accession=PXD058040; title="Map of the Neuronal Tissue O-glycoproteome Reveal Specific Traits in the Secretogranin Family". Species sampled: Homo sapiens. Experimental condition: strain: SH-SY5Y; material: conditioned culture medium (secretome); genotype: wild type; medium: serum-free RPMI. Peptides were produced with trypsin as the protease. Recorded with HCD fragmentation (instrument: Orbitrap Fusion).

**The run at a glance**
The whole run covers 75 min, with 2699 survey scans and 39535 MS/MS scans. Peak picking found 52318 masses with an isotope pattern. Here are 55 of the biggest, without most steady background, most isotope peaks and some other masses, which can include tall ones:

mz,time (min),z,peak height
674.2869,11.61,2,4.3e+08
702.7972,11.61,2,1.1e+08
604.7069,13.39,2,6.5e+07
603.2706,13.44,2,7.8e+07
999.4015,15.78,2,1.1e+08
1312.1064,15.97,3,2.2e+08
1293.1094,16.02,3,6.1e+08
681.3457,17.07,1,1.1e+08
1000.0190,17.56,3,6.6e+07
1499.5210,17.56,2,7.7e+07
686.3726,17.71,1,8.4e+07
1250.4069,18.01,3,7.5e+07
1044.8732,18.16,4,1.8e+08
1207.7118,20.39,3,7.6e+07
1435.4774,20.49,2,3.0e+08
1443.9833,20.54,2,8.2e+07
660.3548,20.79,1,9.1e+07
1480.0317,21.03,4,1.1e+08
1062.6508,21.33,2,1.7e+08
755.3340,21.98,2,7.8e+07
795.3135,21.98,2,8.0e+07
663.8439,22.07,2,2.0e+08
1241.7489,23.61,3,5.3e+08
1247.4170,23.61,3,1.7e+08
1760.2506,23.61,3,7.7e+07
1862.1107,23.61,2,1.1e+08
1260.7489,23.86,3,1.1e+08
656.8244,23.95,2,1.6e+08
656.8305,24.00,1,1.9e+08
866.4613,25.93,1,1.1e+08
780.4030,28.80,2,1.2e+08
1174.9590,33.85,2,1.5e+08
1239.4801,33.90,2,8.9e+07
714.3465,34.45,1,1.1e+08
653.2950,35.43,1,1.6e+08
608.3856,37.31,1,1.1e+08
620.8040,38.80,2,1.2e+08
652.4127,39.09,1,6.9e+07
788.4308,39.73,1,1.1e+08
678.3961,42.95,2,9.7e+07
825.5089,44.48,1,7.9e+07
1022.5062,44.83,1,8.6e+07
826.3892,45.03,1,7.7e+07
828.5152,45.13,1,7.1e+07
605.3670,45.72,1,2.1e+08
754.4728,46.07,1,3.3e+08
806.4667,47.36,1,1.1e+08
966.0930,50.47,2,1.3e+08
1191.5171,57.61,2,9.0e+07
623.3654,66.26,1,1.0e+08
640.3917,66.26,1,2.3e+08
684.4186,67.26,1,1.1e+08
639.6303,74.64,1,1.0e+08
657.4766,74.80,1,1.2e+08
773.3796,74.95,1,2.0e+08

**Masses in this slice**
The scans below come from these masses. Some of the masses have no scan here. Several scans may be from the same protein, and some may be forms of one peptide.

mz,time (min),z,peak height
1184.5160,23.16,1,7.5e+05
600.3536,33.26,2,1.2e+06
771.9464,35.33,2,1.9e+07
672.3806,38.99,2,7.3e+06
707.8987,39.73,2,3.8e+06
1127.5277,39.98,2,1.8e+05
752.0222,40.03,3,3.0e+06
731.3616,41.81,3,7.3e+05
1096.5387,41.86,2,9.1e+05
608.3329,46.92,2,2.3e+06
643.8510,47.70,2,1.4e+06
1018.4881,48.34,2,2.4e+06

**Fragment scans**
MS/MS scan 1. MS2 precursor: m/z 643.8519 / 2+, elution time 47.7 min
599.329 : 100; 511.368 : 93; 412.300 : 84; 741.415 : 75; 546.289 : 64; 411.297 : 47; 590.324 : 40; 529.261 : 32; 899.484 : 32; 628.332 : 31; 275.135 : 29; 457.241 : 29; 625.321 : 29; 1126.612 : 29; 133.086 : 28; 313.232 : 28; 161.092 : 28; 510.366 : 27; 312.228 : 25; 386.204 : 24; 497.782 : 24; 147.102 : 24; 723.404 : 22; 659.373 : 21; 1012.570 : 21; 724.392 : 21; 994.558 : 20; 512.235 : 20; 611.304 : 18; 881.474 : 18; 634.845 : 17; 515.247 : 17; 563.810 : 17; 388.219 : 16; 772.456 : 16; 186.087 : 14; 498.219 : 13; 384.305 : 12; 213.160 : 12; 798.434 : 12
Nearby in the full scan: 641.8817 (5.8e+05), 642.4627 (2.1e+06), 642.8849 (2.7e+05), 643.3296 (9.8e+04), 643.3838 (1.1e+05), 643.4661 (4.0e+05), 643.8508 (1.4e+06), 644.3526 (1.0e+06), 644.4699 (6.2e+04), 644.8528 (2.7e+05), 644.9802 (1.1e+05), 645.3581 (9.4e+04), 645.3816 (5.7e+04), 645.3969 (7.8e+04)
Ranking:
- QSLGELIGTLNAA | 0.99
From: Triosephosphate isomerase (TPI1, P60174)
Annotated peaks: 161.092 y(2) | 186.087 int(NA) | 275.135 y(3) | 386.204 b(4) | 388.219 y(4) | 498.219 b(5)-NH3 | 515.247 b(5) | 529.261 y(6)-NH3 | 546.289 y(6) | 611.304 b(6)-NH3 | 628.332 b(6) | 634.845 precursor-H2O++ | 659.373 y(7) | 723.404 b(7)-H2O | 724.392 b(7)-NH3 | 741.415 b(7) | 772.456 y(8) | 798.434 b(8) | 881.474 b(9)-H2O | 899.484 b(9) | 994.558 b(10)-H2O | 1012.570 b(10) | 1126.612 b(11)

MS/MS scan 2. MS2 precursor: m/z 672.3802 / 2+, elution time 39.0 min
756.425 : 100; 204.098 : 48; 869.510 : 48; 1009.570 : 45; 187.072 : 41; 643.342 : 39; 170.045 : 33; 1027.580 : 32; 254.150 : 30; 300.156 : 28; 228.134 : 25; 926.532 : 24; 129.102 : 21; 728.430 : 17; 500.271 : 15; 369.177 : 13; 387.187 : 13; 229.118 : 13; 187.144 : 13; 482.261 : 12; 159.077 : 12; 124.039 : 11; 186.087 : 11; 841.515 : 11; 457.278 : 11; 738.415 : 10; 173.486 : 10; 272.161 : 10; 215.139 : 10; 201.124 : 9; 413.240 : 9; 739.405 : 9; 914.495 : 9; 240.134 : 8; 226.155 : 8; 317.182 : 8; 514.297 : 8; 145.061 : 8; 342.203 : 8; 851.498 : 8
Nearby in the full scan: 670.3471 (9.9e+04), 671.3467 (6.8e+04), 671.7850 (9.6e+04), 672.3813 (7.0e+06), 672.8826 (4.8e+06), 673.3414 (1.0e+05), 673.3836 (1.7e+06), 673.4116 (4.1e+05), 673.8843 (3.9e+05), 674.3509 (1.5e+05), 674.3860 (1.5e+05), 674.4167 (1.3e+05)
Ranking:
- KQSLGELIGTLNA | 0.99
From: Triosephosphate isomerase (TPI1, P60174)
Annotated peaks: 159.077 int(GT) | 186.087 y(2)-H2O | 187.072 y(2)-NH3 | 187.144 int(TL-CO) | 201.124 int(SL) | 204.098 y(2) | 215.139 int(TL) | 228.134 int(LN) | 240.134 b(2)-NH3 | 254.150 int(IGT-H2O) | 272.161 int(IGT) | 300.156 y(3)-NH3 | 317.182 y(3) | 387.187 int(SLGE) | 413.240 int(LGEL) | 457.278 b(4) | 514.297 b(5) | 643.342 b(6) | 728.430 a(7) | 738.415 b(7)-H2O | 739.405 b(7)-NH3 | 756.425 b(7) | 841.515 a(8) | 851.498 b(8)-H2O | 869.510 b(8) | 926.532 b(9) | 1009.570 b(10)-H2O | 1027.580 b(10)

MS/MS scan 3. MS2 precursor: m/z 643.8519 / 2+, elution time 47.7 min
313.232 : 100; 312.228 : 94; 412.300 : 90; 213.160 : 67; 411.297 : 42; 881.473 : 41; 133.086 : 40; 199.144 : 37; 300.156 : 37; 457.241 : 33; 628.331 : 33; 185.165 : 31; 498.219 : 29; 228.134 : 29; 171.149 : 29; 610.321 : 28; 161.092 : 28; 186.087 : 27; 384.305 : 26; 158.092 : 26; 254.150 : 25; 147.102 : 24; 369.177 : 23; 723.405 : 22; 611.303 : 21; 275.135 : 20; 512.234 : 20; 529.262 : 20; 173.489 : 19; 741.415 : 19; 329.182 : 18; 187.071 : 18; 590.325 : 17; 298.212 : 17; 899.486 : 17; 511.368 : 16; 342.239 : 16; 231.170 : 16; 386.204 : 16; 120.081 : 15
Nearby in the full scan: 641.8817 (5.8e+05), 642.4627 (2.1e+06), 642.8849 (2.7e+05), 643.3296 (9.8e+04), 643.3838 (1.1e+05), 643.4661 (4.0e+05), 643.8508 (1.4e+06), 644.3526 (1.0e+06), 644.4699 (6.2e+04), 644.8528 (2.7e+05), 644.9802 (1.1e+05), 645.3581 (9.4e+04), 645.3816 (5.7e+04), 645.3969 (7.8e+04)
Same precursor as scan 1 and at about the same time. The peaks in common include scan 1's b(4), b(6), b(7), b(9), y(2) and y(3).
Ranking:
- QSLGELIGTLNAA | 0.99
From: Triosephosphate isomerase (TPI1, P60174)
Annotated peaks: 161.092 y(2) | 275.135 y(3) | 300.156 int(LGE) | 329.182 b(3) | 369.177 b(4)-NH3 | 386.204 b(4) | 498.219 b(5)-NH3 | 529.262 y(6)-NH3 | 610.321 b(6)-H2O | 611.303 b(6)-NH3 | 628.331 b(6) | 723.405 b(7)-H2O | 741.415 b(7) | 881.473 b(9)-H2O | 899.486 b(9)

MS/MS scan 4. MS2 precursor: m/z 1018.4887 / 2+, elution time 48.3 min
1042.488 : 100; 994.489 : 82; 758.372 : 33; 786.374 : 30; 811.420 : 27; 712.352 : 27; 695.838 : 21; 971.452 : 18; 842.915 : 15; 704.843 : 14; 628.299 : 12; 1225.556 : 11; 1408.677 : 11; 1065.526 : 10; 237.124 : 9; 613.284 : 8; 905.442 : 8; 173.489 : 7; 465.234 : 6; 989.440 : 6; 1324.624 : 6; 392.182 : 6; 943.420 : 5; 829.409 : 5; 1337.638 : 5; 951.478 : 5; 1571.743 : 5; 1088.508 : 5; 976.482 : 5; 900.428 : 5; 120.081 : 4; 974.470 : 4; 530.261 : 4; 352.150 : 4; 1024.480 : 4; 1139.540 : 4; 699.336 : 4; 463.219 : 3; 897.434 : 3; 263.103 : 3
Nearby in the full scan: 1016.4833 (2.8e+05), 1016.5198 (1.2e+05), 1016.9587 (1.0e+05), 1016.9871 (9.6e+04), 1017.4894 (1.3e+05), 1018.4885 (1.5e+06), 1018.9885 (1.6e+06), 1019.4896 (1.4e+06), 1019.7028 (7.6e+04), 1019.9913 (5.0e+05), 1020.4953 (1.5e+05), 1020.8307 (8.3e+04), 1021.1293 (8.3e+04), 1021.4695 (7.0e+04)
Ranking:
- VPADTEVVC[Carbamidomethyl]APPTAYIDFA | 0.99
From: Triosephosphate isomerase (TPI1, P60174)
Annotated peaks: 120.081 imm. F | 237.124 y(2) | 263.103 int(DF) | 352.150 y(3) | 392.182 int(YID) | 463.219 int(AYID) | 465.234 y(4) | 530.261 int(PPTAY) | 613.284 b(6) | 628.299 y(5) | 699.336 y(6) | 712.352 b(7) | 811.420 b(8) | 897.434 y(8) | 971.452 b(9) | 976.482 y(9)-H2O | 994.489 y(9) | 1024.480 b(10)-H2O | 1042.488 b(10) | 1065.526 y(10) | 1139.540 b(11) | 1225.556 y(11) | 1324.624 y(12) | 1337.638 b(13) | 1408.677 b(14) | 1571.743 b(15)

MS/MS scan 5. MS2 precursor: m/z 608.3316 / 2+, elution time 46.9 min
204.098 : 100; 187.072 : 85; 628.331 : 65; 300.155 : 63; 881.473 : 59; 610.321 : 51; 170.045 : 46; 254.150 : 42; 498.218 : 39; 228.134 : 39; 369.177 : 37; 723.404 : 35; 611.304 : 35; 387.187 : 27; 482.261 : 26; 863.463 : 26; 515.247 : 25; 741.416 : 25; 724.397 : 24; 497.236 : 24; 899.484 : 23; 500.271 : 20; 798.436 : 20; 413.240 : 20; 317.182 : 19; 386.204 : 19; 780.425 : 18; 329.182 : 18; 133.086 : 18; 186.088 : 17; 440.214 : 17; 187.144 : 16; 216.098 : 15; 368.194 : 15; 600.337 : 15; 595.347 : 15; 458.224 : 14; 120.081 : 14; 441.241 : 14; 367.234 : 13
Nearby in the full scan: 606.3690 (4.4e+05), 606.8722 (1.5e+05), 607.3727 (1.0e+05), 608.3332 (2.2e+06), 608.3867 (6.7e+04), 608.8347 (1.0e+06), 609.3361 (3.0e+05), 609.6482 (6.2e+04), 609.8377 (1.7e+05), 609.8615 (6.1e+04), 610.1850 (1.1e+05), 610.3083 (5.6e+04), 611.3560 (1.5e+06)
Compared with scan 1, the neutral mass is about 71.04 Da lighter. Shared peaks include scan 1's b(4), b(5), b(6), b(7), b(8) and b(9). Shifted by that mass: that scan's y(3) to 204.098 (y(2) here), y(4) to 317.182 (y(3) here).
Ranking:
- QSLGELIGTLNA | 0.99
From: Triosephosphate isomerase (TPI1, P60174)
Annotated peaks: 186.088 y(2)-H2O | 187.072 y(2)-NH3 | 204.098 y(2) | 216.098 b(2) | 228.134 int(LN) | 300.155 y(3)-NH3 | 317.182 y(3) | 329.182 b(3) | 368.194 b(4)-H2O | 369.177 b(4)-NH3 | 386.204 b(4) | 387.187 int(SLGE) | 413.240 int(LGEL) | 458.224 y(5)-NH3 | 497.236 b(5)-H2O | 498.218 b(5)-NH3 | 515.247 b(5) | 600.337 a(6) | 610.321 b(6)-H2O | 611.304 b(6)-NH3 | 628.331 b(6) | 723.404 b(7)-H2O | 741.416 b(7) | 780.425 b(8)-H2O | 798.436 b(8) | 881.473 b(9)-H2O | 899.484 b(9)

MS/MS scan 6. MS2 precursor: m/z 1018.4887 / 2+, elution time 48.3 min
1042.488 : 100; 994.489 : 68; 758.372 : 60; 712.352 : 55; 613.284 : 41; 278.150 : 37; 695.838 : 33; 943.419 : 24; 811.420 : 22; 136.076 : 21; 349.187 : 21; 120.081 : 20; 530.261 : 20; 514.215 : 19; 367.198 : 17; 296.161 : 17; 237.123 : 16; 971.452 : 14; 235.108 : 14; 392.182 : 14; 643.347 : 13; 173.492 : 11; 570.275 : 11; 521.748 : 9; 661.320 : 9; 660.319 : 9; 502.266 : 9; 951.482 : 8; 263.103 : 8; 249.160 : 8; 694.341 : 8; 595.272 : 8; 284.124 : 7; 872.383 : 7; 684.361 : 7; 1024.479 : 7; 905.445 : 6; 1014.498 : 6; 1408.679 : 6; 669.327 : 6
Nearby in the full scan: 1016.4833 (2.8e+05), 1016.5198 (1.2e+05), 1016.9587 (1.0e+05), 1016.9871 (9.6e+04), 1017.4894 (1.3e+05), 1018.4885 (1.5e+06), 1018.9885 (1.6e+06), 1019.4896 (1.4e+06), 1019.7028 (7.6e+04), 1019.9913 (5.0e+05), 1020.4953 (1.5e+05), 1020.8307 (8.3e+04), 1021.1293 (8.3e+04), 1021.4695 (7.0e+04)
The same precursor as scan 4 and at about the same time. The peaks in common include scan 4's b(6), b(7), b(8), b(9), b(10), b(14), y(2) and y(9).
Ranking:
- VPADTEVVC[Carbamidomethyl]APPTAYIDFA | 0.90
From: Triosephosphate isomerase (TPI1, P60174)
Annotated peaks: 120.081 imm. F | 136.076 imm. Y | 235.108 int(AY) | 237.123 y(2) | 263.103 int(DF) | 278.150 int(PPT-H2O) | 284.124 int(PAD) | 296.161 int(PPT) | 367.198 int(APPT) | 392.182 int(YID) | 514.215 int(PADTE) | 530.261 int(PPTAY) | 595.272 b(6)-H2O | 613.284 b(6) | 643.347 int(PPTAYI) | 661.320 int(PTAYID) | 684.361 a(7) | 694.341 b(7)-H2O | 712.352 b(7) | 811.420 b(8) | 971.452 b(9) | 994.489 y(9) | 1014.498 a(10) | 1024.479 b(10)-H2O | 1042.488 b(10) | 1408.679 b(14)

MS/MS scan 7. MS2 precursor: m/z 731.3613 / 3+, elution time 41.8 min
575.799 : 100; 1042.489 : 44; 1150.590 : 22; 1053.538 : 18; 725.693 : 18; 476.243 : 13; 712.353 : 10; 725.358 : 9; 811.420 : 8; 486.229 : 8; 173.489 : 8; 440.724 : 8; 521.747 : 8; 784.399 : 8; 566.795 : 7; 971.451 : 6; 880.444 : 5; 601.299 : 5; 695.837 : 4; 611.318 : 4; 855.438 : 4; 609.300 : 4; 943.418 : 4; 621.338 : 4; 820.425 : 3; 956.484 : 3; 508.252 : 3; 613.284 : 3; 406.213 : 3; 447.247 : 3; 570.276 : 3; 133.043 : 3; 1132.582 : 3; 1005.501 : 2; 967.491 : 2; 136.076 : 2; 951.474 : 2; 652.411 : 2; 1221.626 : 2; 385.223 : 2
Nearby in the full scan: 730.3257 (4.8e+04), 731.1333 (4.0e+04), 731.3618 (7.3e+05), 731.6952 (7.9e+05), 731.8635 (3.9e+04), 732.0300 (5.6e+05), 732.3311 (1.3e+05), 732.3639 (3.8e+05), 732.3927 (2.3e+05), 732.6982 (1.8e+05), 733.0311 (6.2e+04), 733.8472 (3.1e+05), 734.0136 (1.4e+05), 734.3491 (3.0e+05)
Against scan 4, the neutral mass is about 156.10 Da heavier. Recurring here: that scan's b(6), b(7), b(8), b(9) and b(10). Moved by the same mass: that scan's y(3) to 508.252 (y(4) here), y(4) to 621.338 (y(5) here), y(5) to 784.399 (y(6) here), y(6) to 855.438 (y(7) here), y(8) to 1053.538 (y(9) here).
Ranking:
- VPADTEVVC[Carbamidomethyl]APPTAYIDFAR | 0.99
From: Triosephosphate isomerase (TPI1, P60174)
Annotated peaks: 133.043 imm. C(cam) | 136.076 imm. Y | 508.252 y(4) | 566.795 y(10)-H2O++ | 575.799 y(10)++ | 611.318 y(11)++ | 613.284 b(6) | 621.338 y(5) | 712.353 b(7) | 725.358 precursor-H2O+++ | 725.693 precursor-NH3+++ | 784.399 y(6) | 811.420 b(8) | 855.438 y(7) | 956.484 y(8) | 971.451 b(9) | 1042.489 b(10) | 1053.538 y(9) | 1132.582 y(10)-H2O | 1150.590 y(10) | 1221.626 y(11)

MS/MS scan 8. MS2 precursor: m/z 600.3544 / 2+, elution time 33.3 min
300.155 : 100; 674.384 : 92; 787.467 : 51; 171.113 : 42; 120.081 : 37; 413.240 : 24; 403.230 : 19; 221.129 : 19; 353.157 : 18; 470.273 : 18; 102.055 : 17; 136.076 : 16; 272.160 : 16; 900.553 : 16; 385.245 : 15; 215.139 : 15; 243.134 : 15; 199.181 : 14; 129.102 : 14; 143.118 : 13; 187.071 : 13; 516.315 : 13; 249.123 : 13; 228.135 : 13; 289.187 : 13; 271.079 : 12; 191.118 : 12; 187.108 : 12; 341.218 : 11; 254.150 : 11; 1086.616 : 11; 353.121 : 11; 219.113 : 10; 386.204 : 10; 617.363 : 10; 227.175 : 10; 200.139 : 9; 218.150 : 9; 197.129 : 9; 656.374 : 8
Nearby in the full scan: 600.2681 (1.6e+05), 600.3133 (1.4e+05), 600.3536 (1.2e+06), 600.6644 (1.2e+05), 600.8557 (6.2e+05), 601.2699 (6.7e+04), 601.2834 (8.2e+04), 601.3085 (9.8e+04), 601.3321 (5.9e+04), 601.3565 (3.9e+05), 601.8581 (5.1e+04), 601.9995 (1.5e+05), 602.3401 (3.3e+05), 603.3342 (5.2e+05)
Ranking:
- LGELIGTLNAAK | 0.99
From: Triosephosphate isomerase (TPI1, P60174)
Annotated peaks: 102.055 imm. E | 129.102 y(1)-H2O | 143.118 a(2) | 171.113 b(2) | 187.071 int(GE) | 197.129 int(TL-H2O) | 199.181 int(LI-CO) | 200.139 y(2)-H2O | 215.139 int(TL) | 218.150 y(2) | 227.175 int(LI) | 228.135 int(LN) | 243.134 int(EL) | 272.160 a(3) | 289.187 y(3) | 300.155 b(3) | 385.245 a(4) | 386.204 y(4)-NH3 | 403.230 y(4) | 413.240 b(4) | 516.315 y(5) | 617.363 y(6) | 656.374 y(7)-H2O | 674.384 y(7) | 787.467 y(8) | 900.553 y(9) | 1086.616 y(11)

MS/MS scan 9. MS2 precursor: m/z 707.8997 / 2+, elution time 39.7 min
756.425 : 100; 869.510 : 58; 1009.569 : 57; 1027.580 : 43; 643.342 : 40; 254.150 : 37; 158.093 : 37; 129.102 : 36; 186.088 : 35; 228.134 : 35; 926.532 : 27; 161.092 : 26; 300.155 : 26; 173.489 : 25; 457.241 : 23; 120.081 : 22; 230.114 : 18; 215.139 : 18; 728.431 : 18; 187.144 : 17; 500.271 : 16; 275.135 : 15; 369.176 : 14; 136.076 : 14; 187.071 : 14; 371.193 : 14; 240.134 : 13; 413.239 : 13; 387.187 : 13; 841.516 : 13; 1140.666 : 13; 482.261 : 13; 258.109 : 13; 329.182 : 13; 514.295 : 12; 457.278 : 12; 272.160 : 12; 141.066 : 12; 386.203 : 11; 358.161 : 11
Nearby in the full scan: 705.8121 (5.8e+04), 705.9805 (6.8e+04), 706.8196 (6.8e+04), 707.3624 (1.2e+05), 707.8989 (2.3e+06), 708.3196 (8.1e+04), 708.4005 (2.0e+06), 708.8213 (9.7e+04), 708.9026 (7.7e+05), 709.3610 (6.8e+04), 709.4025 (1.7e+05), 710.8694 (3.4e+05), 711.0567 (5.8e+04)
Compared with scan 2, the neutral mass is about 71.04 Da heavier. The peaks in common include that scan's b(4), b(5), b(6), b(7), b(8), b(9) and b(10). Shifted by that mass: that scan's y(2) to 275.135 (y(3) here).
Ranking:
- KQSLGELIGTLNAA | 0.99
From: Triosephosphate isomerase (TPI1, P60174)
Annotated peaks: 158.093 int(NA-CO) | 161.092 y(2) | 186.088 int(NA) | 187.071 int(GE) | 187.144 int(TL-CO) | 215.139 int(TL) | 228.134 int(LN) | 240.134 b(2)-NH3 | 254.150 int(IGT-H2O) | 258.109 y(3)-NH3 | 272.160 int(IGT) | 275.135 y(3) | 300.155 int(LGE) | 329.182 int(QSL) | 371.193 y(4)-NH3 | 386.203 int(QSLG) | 387.187 int(SLGE) | 413.239 int(LGEL) | 457.278 b(4) | 514.295 b(5) | 643.342 b(6) | 728.431 a(7) | 756.425 b(7) | 841.516 a(8) | 869.510 b(8) | 926.532 b(9) | 1009.569 b(10)-H2O | 1027.580 b(10) | 1140.666 b(11)

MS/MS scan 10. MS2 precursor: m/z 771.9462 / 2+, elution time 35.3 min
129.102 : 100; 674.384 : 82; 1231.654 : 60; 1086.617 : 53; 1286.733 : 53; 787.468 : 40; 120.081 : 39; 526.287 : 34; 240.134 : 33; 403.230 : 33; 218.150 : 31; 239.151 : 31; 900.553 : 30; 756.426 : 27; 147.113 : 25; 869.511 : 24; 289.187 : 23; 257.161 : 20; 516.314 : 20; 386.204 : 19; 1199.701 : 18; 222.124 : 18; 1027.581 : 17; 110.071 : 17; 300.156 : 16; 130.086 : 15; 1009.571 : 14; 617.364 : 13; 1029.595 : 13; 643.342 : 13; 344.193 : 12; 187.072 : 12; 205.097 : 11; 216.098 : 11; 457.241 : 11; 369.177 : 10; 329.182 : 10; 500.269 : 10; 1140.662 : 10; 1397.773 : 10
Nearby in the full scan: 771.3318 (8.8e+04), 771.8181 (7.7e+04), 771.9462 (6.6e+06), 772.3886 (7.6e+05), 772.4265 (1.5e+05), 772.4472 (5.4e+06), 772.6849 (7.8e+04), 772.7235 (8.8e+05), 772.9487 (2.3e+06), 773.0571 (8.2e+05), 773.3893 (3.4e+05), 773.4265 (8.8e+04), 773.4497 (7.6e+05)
Against scan 9, the neutral mass is about 128.09 Da heavier. Shared peaks include that scan's b(6), b(7), b(8), b(10) and b(11). Shifted by that mass: that scan's y(2) to 289.187 (y(3) here), y(3) to 403.230 (y(4) here).
Ranking:
- KQSLGELIGTLNAAK | 0.99
From: Triosephosphate isomerase (TPI1, P60174)
Annotated peaks: 129.102 y(1)-H2O | 130.086 y(1)-NH3 | 147.113 y(1) | 187.072 int(GE) | 216.098 int(QS) | 218.150 y(2) | 239.151 b(2)-H2O | 240.134 b(2)-NH3 | 257.161 b(2) | 289.187 y(3) | 300.156 int(LGE) | 329.182 y(7)-NH3++ | 344.193 b(3) | 386.204 y(4)-NH3 | 403.230 y(4) | 516.314 y(5) | 617.364 y(6) | 643.342 b(6) | 674.384 y(7) | 756.426 b(7) | 787.468 y(8) | 869.511 b(8) | 900.553 y(9) | 1009.571 b(10)-H2O | 1027.581 b(10) | 1029.595 y(10) | 1086.617 y(11) | 1140.662 b(11) | 1199.701 y(12) | 1286.733 y(13) | 1397.773 y(14)-NH3

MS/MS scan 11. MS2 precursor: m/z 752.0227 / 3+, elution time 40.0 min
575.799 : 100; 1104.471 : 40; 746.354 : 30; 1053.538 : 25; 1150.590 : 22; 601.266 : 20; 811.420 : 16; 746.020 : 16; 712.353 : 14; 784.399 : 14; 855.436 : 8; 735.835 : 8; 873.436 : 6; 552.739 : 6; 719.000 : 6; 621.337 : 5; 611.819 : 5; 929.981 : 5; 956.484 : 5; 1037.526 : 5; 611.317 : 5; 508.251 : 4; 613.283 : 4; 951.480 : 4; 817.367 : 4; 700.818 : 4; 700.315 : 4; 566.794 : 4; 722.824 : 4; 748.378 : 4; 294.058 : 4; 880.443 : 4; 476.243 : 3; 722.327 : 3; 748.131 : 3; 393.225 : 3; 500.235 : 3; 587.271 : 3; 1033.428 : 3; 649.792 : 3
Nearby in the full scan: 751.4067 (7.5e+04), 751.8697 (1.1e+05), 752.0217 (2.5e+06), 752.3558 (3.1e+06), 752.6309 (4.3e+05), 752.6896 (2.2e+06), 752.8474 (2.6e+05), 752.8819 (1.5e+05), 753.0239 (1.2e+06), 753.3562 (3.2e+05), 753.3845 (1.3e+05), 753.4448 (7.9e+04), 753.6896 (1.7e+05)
Relative to scan 7, this peptide measures about 61.98 Da heavier. Recurring here: that scan's y(5), y(6), y(7), y(8), y(9), y(10), y(10)++ and y(11)++. Moved by the same mass: scan 7's b(9) to 1033.428, b(10) to 1104.471.
Ranking:
- VPADTEVVC[Cysteinyl]APPTAYIDFAR | 0.90
From: Triosephosphate isomerase (TPI1, P60174)
Annotated peaks: 294.058 int(C[Cysteinyl]A) | 393.225 y(3) | 508.251 y(4) | 566.794 y(10)-H2O++ | 575.799 y(10)++ | 611.317 y(11)++ | 611.819 y(11)++ isotope | 613.283 b(6) | 621.337 y(5) | 712.353 b(7) | 719.000 y(19)+++ | 722.327 y(12)++ | 722.824 y(12)++ isotope | 746.020 precursor-H2O+++ | 746.354 precursor-NH3+++ | 784.399 y(6) | 811.420 b(8) | 855.436 y(7) | 956.484 y(8) | 1033.428 b(9) | 1053.538 y(9) | 1104.471 b(10) | 1150.590 y(10)

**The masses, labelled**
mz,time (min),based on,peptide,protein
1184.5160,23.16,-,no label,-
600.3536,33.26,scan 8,LGELIGTLNAAK,TPI1
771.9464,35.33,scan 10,KQSLGELIGTLNAAK,TPI1
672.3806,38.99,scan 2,KQSLGELIGTLNA,TPI1
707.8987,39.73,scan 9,KQSLGELIGTLNAA,TPI1
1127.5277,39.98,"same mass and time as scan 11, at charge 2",VPADTEVVC[Cysteinyl]APPTAYIDFAR,TPI1
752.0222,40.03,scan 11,VPADTEVVC[Cysteinyl]APPTAYIDFAR,TPI1
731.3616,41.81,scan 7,VPADTEVVC[Carbamidomethyl]APPTAYIDFAR,TPI1
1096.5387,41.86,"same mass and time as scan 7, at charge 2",VPADTEVVC[Carbamidomethyl]APPTAYIDFAR,TPI1
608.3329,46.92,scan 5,QSLGELIGTLNA,TPI1
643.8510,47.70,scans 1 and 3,QSLGELIGTLNAA,TPI1
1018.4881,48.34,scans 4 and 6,VPADTEVVC[Carbamidomethyl]APPTAYIDFA,TPI1

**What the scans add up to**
- Scans 1, 2, 3, 4, 5, 6, 7, 8, 9, 10 and 11: 8 peptides of Triosephosphate isomerase (TPI1, P60174). These scans cover residues 19-53 of its 249 residues.